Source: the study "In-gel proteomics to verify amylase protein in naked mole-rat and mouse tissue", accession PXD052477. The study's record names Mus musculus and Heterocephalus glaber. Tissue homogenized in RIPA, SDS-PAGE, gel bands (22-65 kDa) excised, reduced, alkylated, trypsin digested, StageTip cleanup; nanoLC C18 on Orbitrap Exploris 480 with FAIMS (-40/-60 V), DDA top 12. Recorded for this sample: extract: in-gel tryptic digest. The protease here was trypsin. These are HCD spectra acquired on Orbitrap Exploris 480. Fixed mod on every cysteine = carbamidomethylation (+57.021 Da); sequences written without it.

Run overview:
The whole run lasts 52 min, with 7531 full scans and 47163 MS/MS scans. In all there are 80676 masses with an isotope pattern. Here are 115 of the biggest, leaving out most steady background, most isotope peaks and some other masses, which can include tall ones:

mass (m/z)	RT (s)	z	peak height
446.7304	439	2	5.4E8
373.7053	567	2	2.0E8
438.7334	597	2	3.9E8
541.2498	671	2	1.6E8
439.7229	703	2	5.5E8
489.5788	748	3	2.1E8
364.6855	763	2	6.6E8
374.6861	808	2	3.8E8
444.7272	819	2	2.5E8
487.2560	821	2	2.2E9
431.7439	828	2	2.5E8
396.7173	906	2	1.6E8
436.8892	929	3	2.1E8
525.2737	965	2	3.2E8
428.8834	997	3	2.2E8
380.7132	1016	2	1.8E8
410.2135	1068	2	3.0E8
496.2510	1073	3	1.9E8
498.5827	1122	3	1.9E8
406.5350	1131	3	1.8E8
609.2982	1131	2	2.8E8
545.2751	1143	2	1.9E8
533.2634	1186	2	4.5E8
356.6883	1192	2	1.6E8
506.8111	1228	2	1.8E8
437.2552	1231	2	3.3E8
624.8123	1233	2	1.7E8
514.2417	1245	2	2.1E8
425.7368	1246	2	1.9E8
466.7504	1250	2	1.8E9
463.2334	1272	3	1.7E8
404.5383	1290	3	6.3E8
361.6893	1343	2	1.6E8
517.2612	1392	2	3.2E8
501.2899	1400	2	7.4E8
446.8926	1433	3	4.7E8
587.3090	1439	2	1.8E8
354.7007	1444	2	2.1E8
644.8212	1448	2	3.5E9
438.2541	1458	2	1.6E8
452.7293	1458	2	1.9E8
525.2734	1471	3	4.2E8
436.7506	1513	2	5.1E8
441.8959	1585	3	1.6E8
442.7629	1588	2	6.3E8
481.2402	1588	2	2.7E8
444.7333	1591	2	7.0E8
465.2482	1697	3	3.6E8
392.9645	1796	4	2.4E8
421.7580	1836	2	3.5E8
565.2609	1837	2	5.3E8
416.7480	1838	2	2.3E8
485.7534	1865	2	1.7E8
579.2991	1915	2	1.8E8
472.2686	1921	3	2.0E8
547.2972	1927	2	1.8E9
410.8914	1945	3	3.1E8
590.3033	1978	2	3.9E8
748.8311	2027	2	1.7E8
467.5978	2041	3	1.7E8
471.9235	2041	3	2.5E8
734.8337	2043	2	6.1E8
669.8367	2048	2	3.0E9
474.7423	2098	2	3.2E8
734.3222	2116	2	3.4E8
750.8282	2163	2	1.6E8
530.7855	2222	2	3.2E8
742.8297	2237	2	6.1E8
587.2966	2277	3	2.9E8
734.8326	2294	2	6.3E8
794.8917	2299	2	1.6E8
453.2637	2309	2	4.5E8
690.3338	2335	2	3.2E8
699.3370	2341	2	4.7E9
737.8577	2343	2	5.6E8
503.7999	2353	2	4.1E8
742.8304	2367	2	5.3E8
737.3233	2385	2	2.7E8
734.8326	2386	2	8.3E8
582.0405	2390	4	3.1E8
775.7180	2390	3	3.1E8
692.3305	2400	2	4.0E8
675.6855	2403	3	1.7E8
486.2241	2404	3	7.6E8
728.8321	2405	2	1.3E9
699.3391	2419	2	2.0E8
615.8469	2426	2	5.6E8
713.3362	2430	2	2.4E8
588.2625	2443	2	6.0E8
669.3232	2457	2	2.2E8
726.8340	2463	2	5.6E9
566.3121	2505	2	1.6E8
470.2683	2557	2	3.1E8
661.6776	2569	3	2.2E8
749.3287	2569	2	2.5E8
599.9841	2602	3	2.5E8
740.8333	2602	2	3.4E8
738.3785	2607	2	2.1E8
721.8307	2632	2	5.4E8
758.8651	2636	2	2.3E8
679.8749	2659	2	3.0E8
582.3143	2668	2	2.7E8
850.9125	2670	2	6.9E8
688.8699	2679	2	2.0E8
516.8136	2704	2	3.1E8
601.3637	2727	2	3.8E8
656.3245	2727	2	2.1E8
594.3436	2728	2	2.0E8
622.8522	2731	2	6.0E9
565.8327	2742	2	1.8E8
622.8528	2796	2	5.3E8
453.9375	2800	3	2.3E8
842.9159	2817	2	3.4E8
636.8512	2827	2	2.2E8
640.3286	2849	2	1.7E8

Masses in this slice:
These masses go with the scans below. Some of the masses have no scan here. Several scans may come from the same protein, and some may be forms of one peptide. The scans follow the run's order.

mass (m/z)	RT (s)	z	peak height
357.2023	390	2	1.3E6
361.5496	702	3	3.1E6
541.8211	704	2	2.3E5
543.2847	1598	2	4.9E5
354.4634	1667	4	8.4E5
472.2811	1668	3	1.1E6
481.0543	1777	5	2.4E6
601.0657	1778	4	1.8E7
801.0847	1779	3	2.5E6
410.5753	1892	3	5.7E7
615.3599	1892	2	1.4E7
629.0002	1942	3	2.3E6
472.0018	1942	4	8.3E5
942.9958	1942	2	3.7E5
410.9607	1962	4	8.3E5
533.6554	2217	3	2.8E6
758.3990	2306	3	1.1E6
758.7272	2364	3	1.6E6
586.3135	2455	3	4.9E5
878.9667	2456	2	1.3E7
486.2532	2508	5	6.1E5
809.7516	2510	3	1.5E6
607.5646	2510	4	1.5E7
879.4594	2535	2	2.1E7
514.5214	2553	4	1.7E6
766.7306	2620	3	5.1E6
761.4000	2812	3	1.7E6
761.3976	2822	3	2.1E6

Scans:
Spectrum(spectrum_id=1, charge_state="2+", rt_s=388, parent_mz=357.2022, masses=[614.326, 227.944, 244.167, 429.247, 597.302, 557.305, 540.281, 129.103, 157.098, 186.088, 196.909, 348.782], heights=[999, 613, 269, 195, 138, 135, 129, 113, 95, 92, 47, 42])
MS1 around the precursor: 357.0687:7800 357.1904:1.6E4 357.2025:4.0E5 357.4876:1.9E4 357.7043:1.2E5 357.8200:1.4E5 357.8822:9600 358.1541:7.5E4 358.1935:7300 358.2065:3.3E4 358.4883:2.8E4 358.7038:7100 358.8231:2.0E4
Putative peptide: VGQANPK
P(correct): 0.99
Annotation: y_6 (614.326), y_2 (244.167), y_4 (429.247), y_6-NH3 (597.302), y_5 (557.305), y_5-NH3 (540.281), a_2 (129.103), b_2 (157.098), internal GQ (186.088)

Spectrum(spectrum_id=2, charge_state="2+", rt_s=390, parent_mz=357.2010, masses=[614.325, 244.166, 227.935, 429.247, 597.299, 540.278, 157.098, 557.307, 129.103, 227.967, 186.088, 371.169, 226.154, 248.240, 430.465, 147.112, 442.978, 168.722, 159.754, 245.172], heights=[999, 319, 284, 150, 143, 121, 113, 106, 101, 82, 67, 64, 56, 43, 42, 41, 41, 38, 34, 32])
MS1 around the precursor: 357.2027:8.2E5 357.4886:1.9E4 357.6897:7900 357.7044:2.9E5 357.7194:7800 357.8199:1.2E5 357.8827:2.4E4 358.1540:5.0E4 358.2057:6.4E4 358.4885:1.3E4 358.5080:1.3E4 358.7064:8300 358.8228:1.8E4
Same precursor as scan 1 and at about the same time. Shared peaks include scan 1's b_2, y_2, y_4, y_5 and y_6.
Putative peptide: VGQANPK
P(correct): 0.99
Annotation: y_6 (614.325), y_2 (244.166), y_4 (429.247), y_6-NH3 (597.299), y_5-NH3 (540.278), b_2 (157.098), y_5 (557.307), a_2 (129.103), internal GQ (186.088), internal GQAN (371.169), y_2-H2O (226.154), y_1 (147.112)

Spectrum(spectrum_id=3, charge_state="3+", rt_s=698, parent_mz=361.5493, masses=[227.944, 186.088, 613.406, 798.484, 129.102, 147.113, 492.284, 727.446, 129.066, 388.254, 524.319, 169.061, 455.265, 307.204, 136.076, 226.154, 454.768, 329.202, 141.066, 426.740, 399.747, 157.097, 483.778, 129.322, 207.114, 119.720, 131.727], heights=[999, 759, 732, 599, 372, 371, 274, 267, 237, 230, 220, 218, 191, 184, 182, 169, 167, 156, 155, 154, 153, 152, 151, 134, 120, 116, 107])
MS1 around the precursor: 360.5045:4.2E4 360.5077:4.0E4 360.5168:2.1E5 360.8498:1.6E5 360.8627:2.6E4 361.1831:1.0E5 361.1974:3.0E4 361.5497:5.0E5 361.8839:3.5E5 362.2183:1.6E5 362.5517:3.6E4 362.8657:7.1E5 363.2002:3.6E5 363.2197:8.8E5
Relative to scan 1, the neutral mass is about 369.24 Da heavier. Recurring here: that scan's b_2. Moved by the same mass: scan 1's y_2 to 613.406 (y_5 here), y_4 to 798.484 (y_7 here).
Putative peptide: VGQANPKLQK
P(correct): 0.99
Annotation: internal GQ (186.088), y_5 (613.406), y_7 (798.484), a_2 (129.102), y_1 (147.113), y_9++ (492.284), y_6 (727.446), y_3 (388.254), y_8-NH3++ (455.265), y_5++ (307.204), internal PK (226.154), y_7++ (399.747), b_2 (157.097), y_9-NH3++ (483.778)

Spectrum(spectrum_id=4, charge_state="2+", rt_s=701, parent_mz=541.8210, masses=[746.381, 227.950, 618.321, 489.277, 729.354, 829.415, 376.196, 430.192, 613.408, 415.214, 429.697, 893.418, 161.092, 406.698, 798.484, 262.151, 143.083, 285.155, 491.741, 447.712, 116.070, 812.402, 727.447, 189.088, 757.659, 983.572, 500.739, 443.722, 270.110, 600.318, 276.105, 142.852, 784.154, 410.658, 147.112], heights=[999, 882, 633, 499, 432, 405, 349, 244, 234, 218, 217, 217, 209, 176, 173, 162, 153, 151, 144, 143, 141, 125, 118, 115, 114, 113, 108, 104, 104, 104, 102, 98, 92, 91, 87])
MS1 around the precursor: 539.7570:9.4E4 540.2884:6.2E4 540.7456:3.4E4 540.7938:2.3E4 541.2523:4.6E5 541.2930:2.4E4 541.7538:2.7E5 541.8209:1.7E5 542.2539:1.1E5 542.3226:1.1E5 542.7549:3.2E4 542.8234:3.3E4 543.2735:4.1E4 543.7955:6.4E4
The same neutral mass as scan 3, in a different charge state and at about the same time. The peaks in common include scan 3's y_1, y_5, y_6 and y_7.
Putative peptide: VGQANPKLQK
P(correct): 0.90
Annotation: y_5 (613.408), y_7 (798.484), b_3 (285.155), y_6 (727.447), y_9 (983.572), y_1 (147.112)
Likely interfering peptide: STM(+15.99)QELNSR (2+, m/z 541.25): b_2 (189.088), y_2 (262.151), y_3 (376.196), y_4 (489.277), y_5 (618.321), y_6 (746.381), y_7 (893.418)

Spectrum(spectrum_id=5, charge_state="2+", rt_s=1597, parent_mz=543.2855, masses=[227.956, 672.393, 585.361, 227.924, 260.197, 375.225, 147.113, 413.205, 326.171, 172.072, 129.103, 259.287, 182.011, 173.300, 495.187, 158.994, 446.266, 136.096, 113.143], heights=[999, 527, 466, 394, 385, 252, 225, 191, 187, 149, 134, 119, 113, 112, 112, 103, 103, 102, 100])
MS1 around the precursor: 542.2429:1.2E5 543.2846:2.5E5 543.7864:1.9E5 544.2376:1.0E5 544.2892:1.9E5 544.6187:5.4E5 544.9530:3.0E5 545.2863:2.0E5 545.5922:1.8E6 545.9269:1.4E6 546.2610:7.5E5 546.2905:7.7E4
Putative peptide: GNNQSPIDIK
P(correct): 0.99
Annotation: y_6 (672.393), y_5 (585.361), y_2 (260.197), y_3 (375.225), y_1 (147.113), internal SPID (413.205), internal PID (326.171), b_2 (172.072), y_1-H2O (129.103)

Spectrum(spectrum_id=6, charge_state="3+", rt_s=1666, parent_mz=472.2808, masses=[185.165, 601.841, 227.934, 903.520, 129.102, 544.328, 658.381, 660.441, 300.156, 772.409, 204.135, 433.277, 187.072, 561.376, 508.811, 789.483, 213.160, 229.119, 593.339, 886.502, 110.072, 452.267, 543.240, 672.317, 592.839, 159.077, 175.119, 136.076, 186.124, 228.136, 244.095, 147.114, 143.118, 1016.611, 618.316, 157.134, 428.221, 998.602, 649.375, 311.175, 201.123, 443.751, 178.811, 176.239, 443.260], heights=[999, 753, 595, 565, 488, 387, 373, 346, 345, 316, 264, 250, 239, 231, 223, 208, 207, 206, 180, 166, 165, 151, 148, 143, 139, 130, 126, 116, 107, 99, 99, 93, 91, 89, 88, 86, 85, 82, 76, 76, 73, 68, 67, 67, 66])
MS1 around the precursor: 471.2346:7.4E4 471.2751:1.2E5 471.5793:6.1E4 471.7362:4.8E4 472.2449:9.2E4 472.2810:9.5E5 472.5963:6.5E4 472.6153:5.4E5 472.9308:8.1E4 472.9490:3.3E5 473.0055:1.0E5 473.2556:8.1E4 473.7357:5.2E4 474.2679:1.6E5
Putative peptide: VLDALNEVKTKGK
P(correct): 0.99
Annotation: a_2 (185.165), y_11++ (601.841), y_8 (903.520), y_1-H2O (129.102), y_10++ (544.328), y_12++ (658.381), y_6 (660.441), internal LDA (300.156), y_2 (204.135), y_4 (433.277), internal DA (187.072), y_5 (561.376), y_9++ (508.811), y_7 (789.483), b_2 (213.160), internal LD (229.119), y_11-H2O++ iso1 (593.339), y_8-NH3 (886.502), y_8++ (452.267), y_11-H2O++ (592.839), internal DA-CO (159.077), y_2-H2O (186.124), internal LN (228.136), internal NE (244.095), y_1 (147.114), y_9 (1016.611), y_9-H2O (998.602), y_12-H2O++ (649.375), internal LD-CO (201.123), y_8-NH3++ (443.751), y_8-H2O++ (443.260)

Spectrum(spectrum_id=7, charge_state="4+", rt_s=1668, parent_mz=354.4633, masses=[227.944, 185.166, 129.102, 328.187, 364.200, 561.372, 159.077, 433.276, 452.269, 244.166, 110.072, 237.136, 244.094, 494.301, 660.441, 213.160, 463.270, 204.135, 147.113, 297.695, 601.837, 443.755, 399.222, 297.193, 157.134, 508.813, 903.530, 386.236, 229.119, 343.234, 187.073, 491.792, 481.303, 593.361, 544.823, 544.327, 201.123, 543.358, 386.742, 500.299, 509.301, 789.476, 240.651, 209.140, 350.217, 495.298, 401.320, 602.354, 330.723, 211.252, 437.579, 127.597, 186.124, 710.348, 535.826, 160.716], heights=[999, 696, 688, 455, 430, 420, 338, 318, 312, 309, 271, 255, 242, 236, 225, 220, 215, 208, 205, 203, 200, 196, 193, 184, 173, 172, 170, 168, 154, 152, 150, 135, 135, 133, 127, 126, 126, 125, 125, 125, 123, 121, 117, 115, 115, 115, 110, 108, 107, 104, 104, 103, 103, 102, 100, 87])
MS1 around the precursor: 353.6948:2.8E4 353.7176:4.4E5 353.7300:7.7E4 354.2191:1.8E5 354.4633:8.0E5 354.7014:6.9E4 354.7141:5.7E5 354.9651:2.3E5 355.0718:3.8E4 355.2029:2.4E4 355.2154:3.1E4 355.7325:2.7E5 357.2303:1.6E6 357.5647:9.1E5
The same neutral mass as scan 6, at another charge and at about the same time. Recurring here: scan 6's y_5, y_6, y_7, y_8, y_8++, y_9++, y_10++ and y_11++.
Putative peptide: VLDALNEVKTKGK
P(correct): 0.99
Annotation: a_2 (185.166), y_1-H2O (129.102), b_3 (328.187), y_5 (561.372), internal DA-CO (159.077), y_4 (433.276), y_8++ (452.269), internal NE (244.094), b_5-H2O (494.301), y_6 (660.441), b_2 (213.160), y_2 (204.135), y_1 (147.113), y_11++ (601.837), y_8-NH3++ (443.755), b_4 (399.222), y_9++ (508.813), y_8 (903.530), y_7-H2O++ (386.236), internal LD (229.119), internal DA (187.073), y_10++ iso1 (544.823), y_10++ (544.327), internal LD-CO (201.123), y_5-H2O (543.358), y_9-NH3++ (500.299), y_7 (789.476), y_6++ (330.723), y_2-H2O (186.124)

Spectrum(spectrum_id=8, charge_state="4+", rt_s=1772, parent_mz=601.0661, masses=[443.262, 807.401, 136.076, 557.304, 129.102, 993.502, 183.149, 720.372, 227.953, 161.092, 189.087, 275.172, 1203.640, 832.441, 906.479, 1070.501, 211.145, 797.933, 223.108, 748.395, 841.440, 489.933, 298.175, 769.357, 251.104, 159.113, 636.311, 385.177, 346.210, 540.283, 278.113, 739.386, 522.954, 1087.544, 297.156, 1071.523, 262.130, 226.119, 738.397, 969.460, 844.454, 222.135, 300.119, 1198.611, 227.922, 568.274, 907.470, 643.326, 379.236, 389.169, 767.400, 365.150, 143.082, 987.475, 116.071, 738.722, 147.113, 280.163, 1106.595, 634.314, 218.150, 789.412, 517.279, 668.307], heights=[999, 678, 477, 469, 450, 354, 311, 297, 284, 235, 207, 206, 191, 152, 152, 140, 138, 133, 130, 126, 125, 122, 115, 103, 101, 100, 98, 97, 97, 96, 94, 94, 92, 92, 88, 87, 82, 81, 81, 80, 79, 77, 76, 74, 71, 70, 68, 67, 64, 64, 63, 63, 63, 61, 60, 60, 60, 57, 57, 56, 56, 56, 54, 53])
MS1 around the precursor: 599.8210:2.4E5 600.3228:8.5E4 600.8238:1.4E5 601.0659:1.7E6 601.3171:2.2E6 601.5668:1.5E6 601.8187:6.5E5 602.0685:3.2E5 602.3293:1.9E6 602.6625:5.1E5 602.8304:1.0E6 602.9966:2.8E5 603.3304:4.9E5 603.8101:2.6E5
Putative peptide: TSEAKHDTSLKPISVSYNPAGAK
P(correct): 0.99
Annotation: y_5 (443.262), y_8 (807.401), Imm-Y (136.076), y_6 (557.304), y_1-H2O (129.102), y_10 (993.502), internal PI-CO (183.149), y_7 (720.372), a_2 (161.092), b_2 (189.087), y_3 (275.172), y_12 (1203.640), b_16-H2O++ (832.441), y_9 (906.479), b_10 (1070.501), internal PI (211.145), b_15++ (797.933), internal SY-CO (223.108), b_14++ (748.395), b_16++ (841.440), internal PIS (298.175), b_7 (769.357), internal SY (251.104), b_6-H2O (636.311), b_7++ (385.177), y_4 (346.210), y_6-NH3 (540.283), internal YN (278.113), b_14-H2O++ (739.386), internal PAGA (297.156), internal PAG (226.119), y_21+++ (738.397), y_5++ (222.135), b_3-H2O (300.119), b_11 (1198.611), b_4 (389.169), y_22+++ (767.400), internal SYN (365.150), y_1 (147.113), y_11 (1106.595), y_2 (218.150), b_15-NH3++ (789.412)

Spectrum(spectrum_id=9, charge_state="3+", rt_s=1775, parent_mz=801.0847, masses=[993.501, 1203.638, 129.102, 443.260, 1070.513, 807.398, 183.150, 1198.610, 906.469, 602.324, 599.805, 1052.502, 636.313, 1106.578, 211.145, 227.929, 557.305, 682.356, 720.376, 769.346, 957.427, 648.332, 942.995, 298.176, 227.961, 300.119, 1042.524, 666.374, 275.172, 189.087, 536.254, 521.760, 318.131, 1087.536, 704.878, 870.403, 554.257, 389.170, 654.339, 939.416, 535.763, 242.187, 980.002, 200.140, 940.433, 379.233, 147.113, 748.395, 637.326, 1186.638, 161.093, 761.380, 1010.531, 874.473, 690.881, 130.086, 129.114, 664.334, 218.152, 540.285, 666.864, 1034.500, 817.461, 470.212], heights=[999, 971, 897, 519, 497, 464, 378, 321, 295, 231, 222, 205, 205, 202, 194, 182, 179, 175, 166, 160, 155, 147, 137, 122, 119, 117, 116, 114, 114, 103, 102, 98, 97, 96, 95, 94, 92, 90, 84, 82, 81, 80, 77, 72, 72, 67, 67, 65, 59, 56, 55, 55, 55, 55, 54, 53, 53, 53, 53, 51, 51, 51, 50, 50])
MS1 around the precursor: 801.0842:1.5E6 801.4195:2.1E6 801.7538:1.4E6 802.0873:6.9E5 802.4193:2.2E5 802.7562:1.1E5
Same neutral mass as scan 8, in a different charge state and at about the same time. Shared peaks include that scan's y_5, y_6, y_7, y_8, y_9, y_10, y_11 and y_12.
Putative peptide: TSEAKHDTSLKPISVSYNPAGAK
P(correct): 0.99
Annotation: y_10 (993.501), y_12 (1203.638), y_1-H2O (129.102), y_5 (443.260), b_10 (1070.513), y_8 (807.398), internal PI-CO (183.150), b_11 (1198.610), y_9 (906.469), y_12++ (602.324), b_11++ (599.805), b_10-H2O (1052.502), b_6-H2O (636.313), y_11 (1106.578), internal PI (211.145), y_6 (557.305), y_7 (720.376), b_7 (769.346), b_9 (957.427), b_12++ (648.332), y_18++ (942.995), internal PIS (298.176), b_3-H2O (300.119), a_10 (1042.524), y_13++ (666.374), y_3 (275.172), b_2 (189.087), b_3 (318.131), b_13++ (704.878), b_8 (870.403), b_4 (389.170), b_9-H2O (939.416), b_10++ (535.763), internal LK (242.187), b_18++ (980.002), y_2-H2O (200.140), y_1 (147.113), b_14++ (748.395), a_2 (161.093), y_17++ (874.473), y_1-NH3 (130.086), y_2 (218.152), y_6-NH3 (540.285), b_9-H2O++ (470.212)

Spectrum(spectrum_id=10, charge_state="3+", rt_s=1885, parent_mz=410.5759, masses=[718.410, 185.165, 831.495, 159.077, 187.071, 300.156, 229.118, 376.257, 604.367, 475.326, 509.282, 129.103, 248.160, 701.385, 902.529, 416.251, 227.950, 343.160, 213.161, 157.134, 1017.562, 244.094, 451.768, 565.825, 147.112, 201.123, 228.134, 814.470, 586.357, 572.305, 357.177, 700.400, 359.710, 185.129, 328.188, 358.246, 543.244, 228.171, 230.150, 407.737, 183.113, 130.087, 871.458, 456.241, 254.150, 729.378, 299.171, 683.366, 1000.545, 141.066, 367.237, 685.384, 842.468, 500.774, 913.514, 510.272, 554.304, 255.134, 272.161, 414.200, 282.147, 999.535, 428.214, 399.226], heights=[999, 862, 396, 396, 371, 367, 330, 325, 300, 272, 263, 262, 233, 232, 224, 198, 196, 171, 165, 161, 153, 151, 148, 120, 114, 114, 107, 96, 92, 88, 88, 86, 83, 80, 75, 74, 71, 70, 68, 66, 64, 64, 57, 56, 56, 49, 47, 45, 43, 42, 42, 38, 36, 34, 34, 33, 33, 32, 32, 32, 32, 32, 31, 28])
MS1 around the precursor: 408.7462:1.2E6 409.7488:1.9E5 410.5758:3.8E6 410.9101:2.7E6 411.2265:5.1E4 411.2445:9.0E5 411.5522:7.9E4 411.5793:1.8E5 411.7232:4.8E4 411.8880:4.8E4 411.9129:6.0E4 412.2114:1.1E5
Against scan 6, this peptide measures about 185.11 Da lighter. Shared peaks include that scan's b_2 and y_1. Moved by the same mass: that scan's y_4 to 248.160 (y_2 here), y_5 to 376.257 (y_3 here), y_6 to 475.326 (y_4 here), y_7 to 604.367 (y_5 here), y_8 to 718.410 (y_6 here).
Putative peptide: VLDALNEVKTK
P(correct): 0.99
Annotation: y_6 (718.410), a_2 (185.165), y_7 (831.495), internal DA-CO (159.077), internal DA (187.071), internal LDA (300.156), internal LD (229.118), y_3 (376.257), y_5 (604.367), y_4 (475.326), y_9++ (509.282), y_1-H2O (129.103), y_2 (248.160), y_6-NH3 (701.385), y_8 (902.529), y_7++ (416.251), internal NEV (343.160), b_2 (213.161), internal AL-CO (157.134), y_9 (1017.562), internal NE (244.094), y_8++ (451.768), y_10++ (565.825), y_1 (147.112), internal LD-CO (201.123), internal LN (228.134), y_7-NH3 (814.470), y_5-H2O (586.357), internal LNE (357.177), y_6-H2O (700.400), y_6++ (359.710), internal AL (185.129), b_3 (328.188), y_3-H2O (358.246), internal VK (228.171), y_2-H2O (230.150), y_7-NH3++ (407.737), y_1-NH3 (130.087), internal ALN (299.171), y_9-NH3 (1000.545), y_9-NH3++ (500.774), internal DALN (414.200), internal ALNE (428.214), b_4 (399.226)

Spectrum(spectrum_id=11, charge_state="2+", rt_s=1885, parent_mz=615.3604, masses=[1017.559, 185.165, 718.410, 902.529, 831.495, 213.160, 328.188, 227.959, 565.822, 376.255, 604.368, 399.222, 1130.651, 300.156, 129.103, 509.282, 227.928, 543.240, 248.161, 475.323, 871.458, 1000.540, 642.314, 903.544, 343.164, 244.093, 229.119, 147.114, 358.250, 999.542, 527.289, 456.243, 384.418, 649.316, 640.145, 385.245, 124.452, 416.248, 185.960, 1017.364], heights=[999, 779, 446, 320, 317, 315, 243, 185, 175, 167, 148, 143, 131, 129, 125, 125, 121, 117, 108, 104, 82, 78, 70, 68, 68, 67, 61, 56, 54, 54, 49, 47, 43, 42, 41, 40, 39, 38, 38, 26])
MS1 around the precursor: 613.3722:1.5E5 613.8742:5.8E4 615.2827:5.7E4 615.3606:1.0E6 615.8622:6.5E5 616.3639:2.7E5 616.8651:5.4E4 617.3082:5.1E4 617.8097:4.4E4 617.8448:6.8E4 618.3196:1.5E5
Same neutral mass as scan 10, in a different charge state and at about the same time. Recurring here: scan 10's y_5, y_6, y_7, y_7++, y_8, y_9, y_9++ and y_10++.
Putative peptide: VLDALNEVKTK
P(correct): 0.99
Annotation: y_9 (1017.559), a_2 (185.165), y_6 (718.410), y_8 (902.529), y_7 (831.495), b_2 (213.160), b_3 (328.188), y_10++ (565.822), y_3 (376.255), y_5 (604.368), b_4 (399.222), y_10 (1130.651), internal LDA (300.156), y_1-H2O (129.103), y_9++ (509.282), y_2 (248.161), y_4 (475.323), y_9-NH3 (1000.540), internal NEV (343.164), internal NE (244.093), internal LD (229.119), y_1 (147.114), y_3-H2O (358.250), y_9-H2O (999.542), internal LNEV (456.243), y_7++ (416.248)

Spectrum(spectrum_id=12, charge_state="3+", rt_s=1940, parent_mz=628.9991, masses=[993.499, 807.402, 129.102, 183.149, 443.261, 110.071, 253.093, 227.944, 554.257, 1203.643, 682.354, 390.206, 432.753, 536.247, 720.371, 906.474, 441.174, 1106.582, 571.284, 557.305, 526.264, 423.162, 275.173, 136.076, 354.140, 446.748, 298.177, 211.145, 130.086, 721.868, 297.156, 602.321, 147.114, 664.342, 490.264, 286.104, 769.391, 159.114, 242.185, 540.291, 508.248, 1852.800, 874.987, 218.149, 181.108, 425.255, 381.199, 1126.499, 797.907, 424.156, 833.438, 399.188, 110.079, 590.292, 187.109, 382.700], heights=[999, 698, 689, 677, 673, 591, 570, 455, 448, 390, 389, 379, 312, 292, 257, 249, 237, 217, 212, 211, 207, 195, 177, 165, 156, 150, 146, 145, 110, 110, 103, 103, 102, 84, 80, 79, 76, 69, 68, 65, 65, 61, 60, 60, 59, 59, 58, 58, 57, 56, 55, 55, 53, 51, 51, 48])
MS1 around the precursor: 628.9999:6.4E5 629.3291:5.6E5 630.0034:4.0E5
Relative to scan 9, the neutral mass is about 516.26 Da lighter. The peaks in common include scan 9's y_6, y_7, y_8, y_9, y_10, y_11, y_12 and y_12++. Shifted by that mass: scan 9's b_7 to 253.093 (b_2 here), b_8 to 354.140 (b_3 here), b_9 to 441.174 (b_4 here), b_10 to 554.257 (b_5 here), b_11 to 682.354 (b_6 here).
Putative peptide: HDTSLKPISVSYNPAGAK
P(correct): 0.99
Annotation: y_10 (993.499), y_8 (807.402), y_1-H2O (129.102), internal PI-CO (183.149), y_5 (443.261), Imm-H (110.071), b_2 (253.093), b_5 (554.257), y_12 (1203.643), b_6 (682.354), b_7++ (390.206), b_5-H2O (536.247), y_7 (720.371), y_9 (906.474), b_4 (441.174), y_11 (1106.582), y_6 (557.305), a_5 (526.264), b_4-H2O (423.162), y_3 (275.173), Imm-Y (136.076), b_3 (354.140), b_8++ (446.748), internal PIS (298.177), internal PI (211.145), y_1-NH3 (130.086), b_13++ (721.868), internal PAGA (297.156), y_12++ (602.321), y_1 (147.114), b_6-H2O (664.342), b_9++ (490.264), internal SV-CO (159.114), internal LK (242.185), y_2 (218.149), b_7-H2O++ (381.199), internal SV (187.109)

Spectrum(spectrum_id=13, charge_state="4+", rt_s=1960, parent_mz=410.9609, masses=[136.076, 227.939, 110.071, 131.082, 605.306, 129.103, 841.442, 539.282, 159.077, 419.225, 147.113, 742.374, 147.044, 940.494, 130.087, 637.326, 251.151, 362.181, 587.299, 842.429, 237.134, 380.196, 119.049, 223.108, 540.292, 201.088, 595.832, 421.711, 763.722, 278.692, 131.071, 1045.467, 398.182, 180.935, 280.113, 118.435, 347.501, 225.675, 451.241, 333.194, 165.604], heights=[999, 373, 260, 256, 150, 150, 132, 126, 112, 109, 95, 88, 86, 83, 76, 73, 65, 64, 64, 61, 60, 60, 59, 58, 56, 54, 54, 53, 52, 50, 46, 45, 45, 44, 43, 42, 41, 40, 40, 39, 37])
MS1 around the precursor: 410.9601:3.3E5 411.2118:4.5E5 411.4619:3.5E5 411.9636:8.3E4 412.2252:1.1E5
Putative peptide: YSAELHVVHWNSAK
P(correct): 0.99
Annotation: Imm-Y (136.076), Imm-H (110.071), internal SA-CO (131.082), y_5 (605.306), y_1-H2O (129.103), y_7 (841.442), y_9++ (539.282), internal SA (159.077), y_4 (419.225), y_1 (147.113), y_6 (742.374), y_8 (940.494), y_1-NH3 (130.087), internal LH (251.151), internal ELH-H2O (362.181), y_5-H2O (587.299), internal HV (237.134), internal ELH (380.196), a_2 (223.108), internal AE (201.088), y_10++ (595.832)

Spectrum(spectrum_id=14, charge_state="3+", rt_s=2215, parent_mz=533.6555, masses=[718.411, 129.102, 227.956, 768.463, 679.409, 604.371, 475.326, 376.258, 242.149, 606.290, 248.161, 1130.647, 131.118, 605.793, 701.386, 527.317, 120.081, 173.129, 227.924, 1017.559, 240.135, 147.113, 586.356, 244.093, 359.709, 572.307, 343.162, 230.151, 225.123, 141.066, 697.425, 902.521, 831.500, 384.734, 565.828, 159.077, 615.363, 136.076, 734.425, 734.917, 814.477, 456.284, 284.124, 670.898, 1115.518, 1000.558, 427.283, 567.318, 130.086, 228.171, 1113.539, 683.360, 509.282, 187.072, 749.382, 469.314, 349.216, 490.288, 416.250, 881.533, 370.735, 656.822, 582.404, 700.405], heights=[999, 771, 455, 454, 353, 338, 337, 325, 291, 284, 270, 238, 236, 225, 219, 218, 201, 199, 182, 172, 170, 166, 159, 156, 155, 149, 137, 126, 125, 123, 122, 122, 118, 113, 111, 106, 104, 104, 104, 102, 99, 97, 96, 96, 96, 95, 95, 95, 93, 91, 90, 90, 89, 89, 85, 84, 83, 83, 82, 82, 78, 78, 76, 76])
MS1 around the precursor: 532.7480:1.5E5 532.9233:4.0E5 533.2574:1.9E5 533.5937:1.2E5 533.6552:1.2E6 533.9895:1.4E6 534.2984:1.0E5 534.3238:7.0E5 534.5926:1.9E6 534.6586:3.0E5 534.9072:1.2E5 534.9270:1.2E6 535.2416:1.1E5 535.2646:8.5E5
Against scan 11, the neutral mass is about 369.24 Da heavier. Recurring here: that scan's y_6, y_7, y_7++, y_8, y_9, y_9++, y_10 and y_10++. Moved by the same mass: that scan's b_2 to 582.404 (b_5 here), b_3 to 697.425 (b_6 here), b_4 to 768.463 (b_7 here).
Putative peptide: LQKVLDALNEVKTK
P(correct): 0.99
Annotation: y_6 (718.411), y_1-H2O (129.102), b_7 (768.463), y_12++ (679.409), y_5 (604.371), y_4 (475.326), y_3 (376.258), b_2 (242.149), y_2 (248.161), y_10 (1130.647), y_6-NH3 (701.386), y_9 (1017.559), y_1 (147.113), y_5-H2O (586.356), internal NE (244.093), y_6++ (359.709), internal NEV (343.162), y_2-H2O (230.151), b_2-NH3 (225.123), b_6 (697.425), y_8 (902.521), y_7 (831.500), b_7++ (384.734), y_10++ (565.828), internal DA-CO (159.077), y_11++ (615.363), y_13-H2O++ (734.425), y_13-NH3++ (734.917), y_7-NH3 (814.477), internal KVLD (456.284), y_12-NH3++ (670.898), y_1-NH3 (130.086), internal KV (228.171), y_9++ (509.282), internal DA (187.072), b_4 (469.314), b_6++ (349.216), y_7++ (416.250), b_8 (881.533), b_5 (582.404), y_6-H2O (700.405)

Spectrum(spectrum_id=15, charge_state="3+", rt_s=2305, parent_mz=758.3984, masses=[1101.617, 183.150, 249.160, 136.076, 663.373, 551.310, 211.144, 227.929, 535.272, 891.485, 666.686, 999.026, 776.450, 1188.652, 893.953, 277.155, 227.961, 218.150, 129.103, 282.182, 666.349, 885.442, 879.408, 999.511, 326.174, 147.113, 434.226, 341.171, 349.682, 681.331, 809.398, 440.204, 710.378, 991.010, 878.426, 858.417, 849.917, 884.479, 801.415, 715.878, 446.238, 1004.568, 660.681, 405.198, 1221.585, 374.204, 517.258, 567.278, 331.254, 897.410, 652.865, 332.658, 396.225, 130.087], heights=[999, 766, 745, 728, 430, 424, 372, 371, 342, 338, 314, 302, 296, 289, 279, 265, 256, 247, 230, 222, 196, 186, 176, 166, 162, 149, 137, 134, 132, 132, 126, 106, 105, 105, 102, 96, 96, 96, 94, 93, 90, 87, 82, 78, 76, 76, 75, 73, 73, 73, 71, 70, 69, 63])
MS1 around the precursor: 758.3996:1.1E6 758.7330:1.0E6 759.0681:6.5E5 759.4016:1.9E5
Putative peptide: LYPIANGNNQSPIDIKTSEAK
P(correct): 0.99
Annotation: y_10 (1101.617), internal PI-CO (183.150), a_2 (249.160), Imm-Y (136.076), y_6 (663.373), y_10++ (551.310), internal PI (211.144), y_5 (535.272), y_8 (891.485), y_19+++ iso1 (666.686), y_19++ (999.026), y_7 (776.450), y_11 (1188.652), y_17++ (893.953), b_2 (277.155), y_2 (218.150), y_1-H2O (129.103), internal PIA (282.182), y_19+++ (666.349), y_17-NH3++ (885.442), internal PID (326.174), y_1 (147.113), y_4 (434.226), y_16++ (858.417), y_16-NH3++ (849.917), y_15++ (801.415), y_13++ (715.878), y_8++ (446.238), y_9 (1004.568), b_3 (374.204), y_5-H2O (517.258), internal PIAN (396.225), y_1-NH3 (130.087)

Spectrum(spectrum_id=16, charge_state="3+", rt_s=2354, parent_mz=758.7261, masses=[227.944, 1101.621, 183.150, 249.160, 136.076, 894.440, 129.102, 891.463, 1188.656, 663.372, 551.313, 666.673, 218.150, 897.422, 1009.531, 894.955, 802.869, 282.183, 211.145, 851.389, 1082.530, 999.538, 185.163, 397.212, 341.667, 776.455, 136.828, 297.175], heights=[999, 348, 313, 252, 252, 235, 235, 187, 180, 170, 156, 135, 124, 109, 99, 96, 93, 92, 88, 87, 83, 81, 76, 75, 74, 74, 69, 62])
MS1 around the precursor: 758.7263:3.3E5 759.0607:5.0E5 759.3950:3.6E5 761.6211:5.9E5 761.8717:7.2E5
Against scan 15, the neutral mass is about 0.98 Da heavier. Recurring here: that scan's y_2, y_6, y_7, y_10, y_10++ and y_11. Moved by the same mass, divided by the ion's charge: scan 15's y_17++ to 894.440.
Putative peptide: LYPIAN(+0.98)GNNQSPIDIKTSEAK
P(correct): 0.65
Not ruled out: LYPIANGN(+0.98)NQSPIDIKTSEAK (0.10); LYPIANGNN(+0.98)QSPIDIKTSEAK (0.10)
Annotation under the best match: y_10 (1101.621), internal PI-CO (183.150), a_2 (249.160), Imm-Y (136.076), y_17++ (894.440), y_1-H2O (129.102), y_11 (1188.656), y_6 (663.372), y_10++ (551.313), y_2 (218.150), internal PIA (282.183), internal PI (211.145), internal PIAN(+0.98) (397.212), y_7 (776.455)

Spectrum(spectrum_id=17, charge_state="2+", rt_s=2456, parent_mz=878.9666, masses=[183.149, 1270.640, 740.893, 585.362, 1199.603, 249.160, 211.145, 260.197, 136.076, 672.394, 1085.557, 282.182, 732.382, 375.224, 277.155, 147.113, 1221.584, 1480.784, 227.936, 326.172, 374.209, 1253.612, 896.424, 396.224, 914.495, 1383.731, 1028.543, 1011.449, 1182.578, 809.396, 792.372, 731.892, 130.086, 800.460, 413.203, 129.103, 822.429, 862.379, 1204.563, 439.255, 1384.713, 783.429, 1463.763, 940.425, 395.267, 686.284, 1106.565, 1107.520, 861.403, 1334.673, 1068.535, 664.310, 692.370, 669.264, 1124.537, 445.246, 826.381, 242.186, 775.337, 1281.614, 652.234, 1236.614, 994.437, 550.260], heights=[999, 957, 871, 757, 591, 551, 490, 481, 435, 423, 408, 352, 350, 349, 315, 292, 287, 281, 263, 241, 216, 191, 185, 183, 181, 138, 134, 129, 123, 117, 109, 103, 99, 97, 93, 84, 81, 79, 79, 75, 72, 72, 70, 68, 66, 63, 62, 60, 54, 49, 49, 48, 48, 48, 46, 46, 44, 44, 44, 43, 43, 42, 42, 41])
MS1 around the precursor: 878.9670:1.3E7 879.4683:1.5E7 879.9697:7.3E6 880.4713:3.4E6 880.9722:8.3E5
Compared with scan 15, the neutral mass is about 516.25 Da lighter. Recurring here: that scan's b_2, b_3 and y_1. Moved by the same mass, divided by the ion's charge: scan 15's y_7 to 260.197 (y_2 here), y_8 to 375.224 (y_3 here), y_10 to 585.362 (y_5 here), y_11 to 672.394 (y_6 here), y_19++ to 740.893 (y_14++ here).
Putative peptide: LYPIANGNNQSPIDIK
P(correct): 0.99
Annotation: internal PI-CO (183.149), y_12 (1270.640), y_14++ (740.893), y_5 (585.362), y_11 (1199.603), a_2 (249.160), internal PI (211.145), y_2 (260.197), Imm-Y (136.076), y_6 (672.394), internal PIA (282.182), y_14-NH3++ (732.382), y_3 (375.224), b_2 (277.155), y_1 (147.113), y_14 (1480.784), internal PID (326.172), b_3 (374.209), y_12-NH3 (1253.612), internal PIAN (396.224), y_8 (914.495), y_13 (1383.731), y_9 (1028.543), y_11-NH3 (1182.578), y_14-H2O++ (731.892), y_1-NH3 (130.086), y_7 (800.460), internal SPID (413.203), y_1-H2O (129.103), y_15++ (822.429), internal PIDI (439.255), y_7-NH3 (783.429), y_14-NH3 (1463.763), y_10-NH3 (1068.535), y_13++ (692.370), internal YPIA (445.246), y_2-H2O (242.186)

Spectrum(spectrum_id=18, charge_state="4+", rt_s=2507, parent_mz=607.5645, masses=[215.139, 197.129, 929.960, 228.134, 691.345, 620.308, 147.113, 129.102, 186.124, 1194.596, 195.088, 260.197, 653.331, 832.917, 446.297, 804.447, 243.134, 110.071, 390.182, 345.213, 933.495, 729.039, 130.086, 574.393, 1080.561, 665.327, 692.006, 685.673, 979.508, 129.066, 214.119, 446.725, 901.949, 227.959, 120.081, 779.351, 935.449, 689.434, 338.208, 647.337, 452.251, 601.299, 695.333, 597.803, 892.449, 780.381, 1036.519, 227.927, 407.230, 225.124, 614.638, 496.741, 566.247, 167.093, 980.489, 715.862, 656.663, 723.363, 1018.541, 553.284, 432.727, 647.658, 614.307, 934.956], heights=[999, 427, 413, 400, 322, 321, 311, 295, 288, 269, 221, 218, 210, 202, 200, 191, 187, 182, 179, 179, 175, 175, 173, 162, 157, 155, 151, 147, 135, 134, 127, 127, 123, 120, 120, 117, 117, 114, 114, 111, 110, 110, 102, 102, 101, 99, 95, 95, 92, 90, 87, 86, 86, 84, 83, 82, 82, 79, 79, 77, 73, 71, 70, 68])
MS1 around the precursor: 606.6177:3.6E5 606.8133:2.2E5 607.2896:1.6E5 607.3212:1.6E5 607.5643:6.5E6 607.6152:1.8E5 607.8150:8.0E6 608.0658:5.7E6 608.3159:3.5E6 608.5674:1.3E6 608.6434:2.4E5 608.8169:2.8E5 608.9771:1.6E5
Putative peptide: EIINVGHSFHVNFEDDKSVLK
P(correct): 0.99
Annotation: a_2 (215.139), y_16++ (929.960), internal IN (228.134), y_18+++ (691.345), y_16+++ (620.308), y_1 (147.113), y_1-H2O (129.102), internal NV-CO (186.124), y_10 (1194.596), internal GH (195.088), y_2 (260.197), y_17+++ (653.331), y_14++ (832.917), y_4 (446.297), y_7 (804.447), b_2 (243.134), Imm-H (110.071), y_6++ (345.213), y_8 (933.495), y_19+++ (729.039), y_1-NH3 (130.086), y_5 (574.393), y_9 (1080.561), internal NV (214.119), Imm-F (120.081), b_3-H2O (338.208), y_11++ (647.337), b_4-H2O (452.251), y_15+++ (601.299), y_10++ (597.803), y_15-H2O++ (892.449), y_18++ (1036.519), b_2-H2O (225.124), internal GH-CO (167.093), b_9-NH3 (980.489), y_12++ (715.862), b_19+++ (723.363)

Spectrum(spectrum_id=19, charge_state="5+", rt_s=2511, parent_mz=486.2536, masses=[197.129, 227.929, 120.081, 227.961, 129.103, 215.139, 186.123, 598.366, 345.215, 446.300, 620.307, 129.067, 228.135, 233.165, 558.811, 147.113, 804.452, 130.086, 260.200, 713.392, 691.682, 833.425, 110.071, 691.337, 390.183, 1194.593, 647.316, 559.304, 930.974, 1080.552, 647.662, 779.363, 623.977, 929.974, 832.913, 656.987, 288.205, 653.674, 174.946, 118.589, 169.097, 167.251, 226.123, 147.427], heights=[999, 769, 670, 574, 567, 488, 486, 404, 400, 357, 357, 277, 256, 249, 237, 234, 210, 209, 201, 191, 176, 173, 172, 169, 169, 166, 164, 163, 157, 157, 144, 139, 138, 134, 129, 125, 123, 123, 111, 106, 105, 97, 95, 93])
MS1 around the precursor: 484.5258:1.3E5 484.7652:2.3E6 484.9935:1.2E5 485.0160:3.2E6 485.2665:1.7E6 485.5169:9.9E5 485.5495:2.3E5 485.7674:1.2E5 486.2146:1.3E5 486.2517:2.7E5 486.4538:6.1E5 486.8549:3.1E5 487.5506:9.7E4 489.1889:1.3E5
The same neutral mass as scan 18, at another charge and at about the same time. The peaks in common include that scan's y_6++, y_7, y_9, y_10, y_14++, y_16++, y_16+++ and y_18+++.
Putative peptide: EIINVGHSFHVNFEDDKSVLK
P(correct): 0.99
Annotation: Imm-F (120.081), y_1-H2O (129.103), a_2 (215.139), y_6++ (345.215), y_4 (446.300), y_16+++ (620.307), y_1 (147.113), y_7 (804.452), y_1-NH3 (130.086), y_2 (260.200), b_8-NH3 (833.425), Imm-H (110.071), y_18+++ (691.337), y_10 (1194.593), y_9 (1080.552), y_16++ (929.974), y_14++ (832.913)

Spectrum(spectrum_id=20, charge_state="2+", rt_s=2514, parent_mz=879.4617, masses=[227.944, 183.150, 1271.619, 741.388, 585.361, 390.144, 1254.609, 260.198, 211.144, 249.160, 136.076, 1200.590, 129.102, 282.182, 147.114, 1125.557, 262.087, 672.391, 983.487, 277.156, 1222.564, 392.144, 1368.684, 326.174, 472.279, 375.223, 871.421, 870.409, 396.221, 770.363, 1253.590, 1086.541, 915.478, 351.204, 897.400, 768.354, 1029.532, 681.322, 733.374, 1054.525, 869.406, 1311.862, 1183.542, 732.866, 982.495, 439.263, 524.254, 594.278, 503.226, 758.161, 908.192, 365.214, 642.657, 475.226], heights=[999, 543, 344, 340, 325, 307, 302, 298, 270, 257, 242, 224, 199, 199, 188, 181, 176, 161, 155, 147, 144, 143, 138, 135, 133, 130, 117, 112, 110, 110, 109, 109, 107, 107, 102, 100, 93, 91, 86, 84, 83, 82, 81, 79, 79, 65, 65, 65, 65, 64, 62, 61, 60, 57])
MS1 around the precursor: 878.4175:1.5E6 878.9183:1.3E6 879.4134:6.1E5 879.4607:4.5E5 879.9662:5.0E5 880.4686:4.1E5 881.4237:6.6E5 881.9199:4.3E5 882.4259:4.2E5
Putative peptide: LYPIANGNNQ(+0.98)SPIDIK
P(correct): 0.50
Not ruled out: LYPIANGNN(+0.98)QSPIDIK (0.45)
The site of the modification is ambiguous.
Annotation under the best match: y_12 (1271.619), y_14++ (741.388), y_5 (585.361), y_12-NH3 (1254.609), y_2 (260.198), a_2 (249.160), Imm-Y (136.076), y_11 (1200.590), y_1-H2O (129.102), internal PIA (282.182), y_1 (147.114), y_6 (672.391), b_2 (277.156), internal PID (326.174), y_3 (375.223), b_12-NH3 (1253.590), b_10 (1086.541), y_8 (915.478), y_9 (1029.532), y_14-NH3++ iso1 (733.374), y_11-NH3 (1183.542), y_14-NH3++ (732.866)

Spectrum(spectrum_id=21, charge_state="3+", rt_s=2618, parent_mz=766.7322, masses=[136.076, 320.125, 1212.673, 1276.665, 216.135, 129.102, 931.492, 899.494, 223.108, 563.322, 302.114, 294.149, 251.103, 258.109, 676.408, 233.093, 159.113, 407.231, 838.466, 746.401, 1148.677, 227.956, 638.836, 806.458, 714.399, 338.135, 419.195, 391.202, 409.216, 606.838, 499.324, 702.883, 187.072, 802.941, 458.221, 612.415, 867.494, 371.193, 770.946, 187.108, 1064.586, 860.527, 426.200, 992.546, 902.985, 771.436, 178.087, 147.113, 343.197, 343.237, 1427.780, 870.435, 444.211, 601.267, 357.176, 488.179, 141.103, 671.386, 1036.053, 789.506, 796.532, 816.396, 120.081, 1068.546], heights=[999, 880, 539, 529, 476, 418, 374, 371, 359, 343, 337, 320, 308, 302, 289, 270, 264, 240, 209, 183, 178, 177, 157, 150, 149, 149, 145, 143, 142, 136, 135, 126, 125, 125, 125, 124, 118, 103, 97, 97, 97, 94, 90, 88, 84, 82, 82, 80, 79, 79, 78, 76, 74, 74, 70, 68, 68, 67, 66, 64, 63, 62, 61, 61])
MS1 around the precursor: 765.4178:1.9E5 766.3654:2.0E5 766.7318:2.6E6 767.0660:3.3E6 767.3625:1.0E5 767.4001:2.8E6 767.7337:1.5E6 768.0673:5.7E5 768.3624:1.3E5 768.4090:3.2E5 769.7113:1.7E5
Putative peptide: YSSVGEAISKPDGM(+15.99)AIIGVLM(+15.99)K
P(correct): 0.99
Annotation: Imm-Y (136.076), b_3-H2O (320.125), y_12-CH4SO (1212.673), y_12 (1276.665), internal SK (216.135), y_1-H2O (129.102), y_18++ (931.492), y_18-CH4SO++ (899.494), a_2 (223.108), y_5 (563.322), y_2 (294.149), b_2 (251.103), internal GEA (258.109), y_6 (676.408), b_2-H2O (233.093), internal SV-CO (159.113), y_3 (407.231), y_16++ (838.466), y_14++ (746.401), y_12++ (638.836), y_16-CH4SO++ (806.458), y_14-CH4SO++ (714.399), b_3 (338.135), b_4-H2O (419.195), y_12-CH4SO++ (606.838), y_5-CH4SO (499.324), y_13++ (702.883), internal GE (187.072), y_15++ (802.941), internal GEAI (371.193), y_15-CH4SO++ (770.946), internal SV (187.108), y_10 (1064.586), y_8 (860.527), y_17++ (902.985), y_1 (147.113), y_3-CH4SO (343.237), internal PDGM(+15.99)AI (601.267), internal VGEA (357.176), internal PDGM(+15.99)A (488.179), y_8-CH4SO (796.532)

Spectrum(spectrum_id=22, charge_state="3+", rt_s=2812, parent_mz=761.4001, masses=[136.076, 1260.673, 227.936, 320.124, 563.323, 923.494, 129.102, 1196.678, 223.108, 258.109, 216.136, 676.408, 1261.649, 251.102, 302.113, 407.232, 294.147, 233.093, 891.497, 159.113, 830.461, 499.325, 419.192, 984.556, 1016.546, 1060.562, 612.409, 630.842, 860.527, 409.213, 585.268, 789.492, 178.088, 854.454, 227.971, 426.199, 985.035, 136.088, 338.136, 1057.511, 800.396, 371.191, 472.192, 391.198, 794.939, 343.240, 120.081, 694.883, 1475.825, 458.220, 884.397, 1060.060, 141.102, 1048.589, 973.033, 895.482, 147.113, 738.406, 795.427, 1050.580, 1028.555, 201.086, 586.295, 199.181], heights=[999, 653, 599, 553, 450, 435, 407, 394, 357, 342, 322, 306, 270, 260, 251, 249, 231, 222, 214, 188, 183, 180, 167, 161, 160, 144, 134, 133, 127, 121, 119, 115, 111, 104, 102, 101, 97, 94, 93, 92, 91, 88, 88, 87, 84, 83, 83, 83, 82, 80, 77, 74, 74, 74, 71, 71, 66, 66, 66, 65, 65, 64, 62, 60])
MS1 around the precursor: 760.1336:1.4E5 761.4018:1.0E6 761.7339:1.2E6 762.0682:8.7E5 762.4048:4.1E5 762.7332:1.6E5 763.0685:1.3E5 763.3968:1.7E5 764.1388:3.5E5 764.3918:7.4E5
Relative to scan 21, this peptide measures about 16.00 Da lighter. The peaks in common include that scan's b_2, b_3, y_1, y_2, y_3, y_5, y_6 and y_8. Moved by the same mass, divided by the ion's charge: scan 21's y_10 to 1048.589, y_12 to 1260.673, y_12++ to 630.842, y_13++ to 694.883, y_14++ to 738.406.
Putative peptide: YSSVGEAISKPDGMAIIGVLM(+15.99)K
P(correct): 0.99
Annotation: Imm-Y (136.076), y_12 (1260.673), b_3-H2O (320.124), y_5 (563.323), y_18++ (923.494), y_1-H2O (129.102), y_12-CH4SO (1196.678), a_2 (223.108), internal GEA (258.109), internal SK (216.136), y_6 (676.408), b_2 (251.102), y_3 (407.232), y_2 (294.147), b_2-H2O (233.093), y_18-CH4SO++ (891.497), y_16++ (830.461), y_5-CH4SO (499.325), b_4-H2O (419.192), y_20++ (1016.546), y_21++ iso1 (1060.562), y_6-CH4SO (612.409), y_12++ (630.842), y_8 (860.527), internal PDGMAI (585.268), y_7 (789.492), b_3 (338.136), internal GEAI (371.191), y_15++ (794.939), y_13++ (694.883), y_21++ (1060.060), y_10 (1048.589), y_19++ (973.033), y_1 (147.113), y_14++ (738.406), internal EA (201.086)

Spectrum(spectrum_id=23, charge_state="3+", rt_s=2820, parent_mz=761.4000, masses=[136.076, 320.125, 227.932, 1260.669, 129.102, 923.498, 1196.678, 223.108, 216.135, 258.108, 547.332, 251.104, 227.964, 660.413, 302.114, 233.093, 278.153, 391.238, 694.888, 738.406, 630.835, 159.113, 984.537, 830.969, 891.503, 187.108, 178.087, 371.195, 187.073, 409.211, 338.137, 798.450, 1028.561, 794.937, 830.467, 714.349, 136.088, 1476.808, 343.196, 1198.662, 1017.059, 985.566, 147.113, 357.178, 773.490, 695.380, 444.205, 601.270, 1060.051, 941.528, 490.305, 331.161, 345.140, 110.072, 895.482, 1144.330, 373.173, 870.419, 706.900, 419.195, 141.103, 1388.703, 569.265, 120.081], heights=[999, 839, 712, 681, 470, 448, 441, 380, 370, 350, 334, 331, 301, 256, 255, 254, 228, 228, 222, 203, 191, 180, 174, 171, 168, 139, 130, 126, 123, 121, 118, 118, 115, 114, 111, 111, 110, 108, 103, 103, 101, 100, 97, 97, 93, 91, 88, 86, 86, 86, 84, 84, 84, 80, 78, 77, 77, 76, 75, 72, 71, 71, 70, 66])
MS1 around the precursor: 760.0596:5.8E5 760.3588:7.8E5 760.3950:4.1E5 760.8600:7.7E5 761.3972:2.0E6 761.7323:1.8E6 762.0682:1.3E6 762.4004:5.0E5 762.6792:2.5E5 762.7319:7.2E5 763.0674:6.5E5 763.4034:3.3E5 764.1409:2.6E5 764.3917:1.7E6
The same precursor as scan 22 and at about the same time. A modification may sit on another residue here, which would move the fragments between the two sites. Recurring here: that scan's y_12, y_12++, y_13++, y_14++, y_15++, y_16++, y_18++ and y_21++.
Putative peptide: YSSVGEAISKPDGM(+15.99)AIIGVLMK
P(correct): 0.99
Annotation: Imm-Y (136.076), b_3-H2O (320.125), y_12 (1260.669), y_1-H2O (129.102), y_18++ (923.498), y_12-CH4SO (1196.678), a_2 (223.108), internal SK (216.135), internal GEA (258.108), y_5 (547.332), b_2 (251.104), y_6 (660.413), b_2-H2O (233.093), y_2 (278.153), y_3 (391.238), y_13++ (694.888), y_14++ (738.406), y_12++ (630.835), internal SV-CO (159.113), y_16++ iso1 (830.969), internal SV (187.108), internal GEAI (371.195), internal GE (187.073), b_3 (338.137), y_15++ (794.937), y_16++ (830.467), y_1 (147.113), internal VGEA (357.178), y_7 (773.490), internal PDGM(+15.99)AI (601.270), y_21++ (1060.051), y_4 (490.305), internal SSVG (331.161), internal SVGE (373.173), b_4-H2O (419.195)

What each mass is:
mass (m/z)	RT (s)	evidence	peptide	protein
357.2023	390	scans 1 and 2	VGQANPK	Ca1
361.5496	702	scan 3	VGQANPKLQK	Ca1
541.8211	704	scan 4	VGQANPKLQK	Ca1
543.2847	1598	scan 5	GNNQSPIDIK	Ca1
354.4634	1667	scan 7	VLDALNEVKTKGK	Ca1
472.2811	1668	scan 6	VLDALNEVKTKGK	Ca1
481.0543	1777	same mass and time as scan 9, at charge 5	TSEAKHDTSLKPISVSYNPAGAK	Ca1
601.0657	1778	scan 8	TSEAKHDTSLKPISVSYNPAGAK	Ca1
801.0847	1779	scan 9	TSEAKHDTSLKPISVSYNPAGAK	Ca1
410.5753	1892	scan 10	VLDALNEVKTK	Ca1
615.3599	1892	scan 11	VLDALNEVKTK	Ca1
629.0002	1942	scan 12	HDTSLKPISVSYNPAGAK	Ca1
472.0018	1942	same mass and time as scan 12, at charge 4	HDTSLKPISVSYNPAGAK	Ca1
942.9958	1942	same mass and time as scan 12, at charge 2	HDTSLKPISVSYNPAGAK	Ca1
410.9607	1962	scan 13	YSAELHVVHWNSAK	Ca1
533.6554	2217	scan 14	LQKVLDALNEVKTK	Ca1
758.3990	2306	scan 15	LYPIANGNNQSPIDIKTSEAK	Ca1
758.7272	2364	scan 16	LYPIAN(+0.98)GNNQSPIDIKTSEAK (uncertain)	Ca1
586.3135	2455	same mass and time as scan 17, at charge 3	LYPIANGNNQSPIDIK	Ca1
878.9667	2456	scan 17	LYPIANGNNQSPIDIK	Ca1
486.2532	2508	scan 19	EIINVGHSFHVNFEDDKSVLK	Ca1
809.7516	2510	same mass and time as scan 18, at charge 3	EIINVGHSFHVNFEDDKSVLK	Ca1
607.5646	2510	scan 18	EIINVGHSFHVNFEDDKSVLK	Ca1
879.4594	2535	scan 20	LYPIANGNNQ(+0.98)SPIDIK (site uncertain)	Ca1
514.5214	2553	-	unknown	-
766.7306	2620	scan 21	YSSVGEAISKPDGM(+15.99)AIIGVLM(+15.99)K	Ca1
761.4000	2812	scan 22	YSSVGEAISKPDGMAIIGVLM(+15.99)K	Ca1
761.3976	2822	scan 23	YSSVGEAISKPDGM(+15.99)AIIGVLMK	Ca1

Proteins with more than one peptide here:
- Scans 1, 2, 3, 4, 5, 6, 7, 8, 9, 10, 11, 12, 13, 14, 15, 16, 17, 18, 19, 20, 21, 22 and 23: 13 peptides of Carbonic anhydrase (Ca1, A0AAX6ST34, Heterocephalus glaber). These scans cover residues 36-95 and 129-187 of its 275 residues.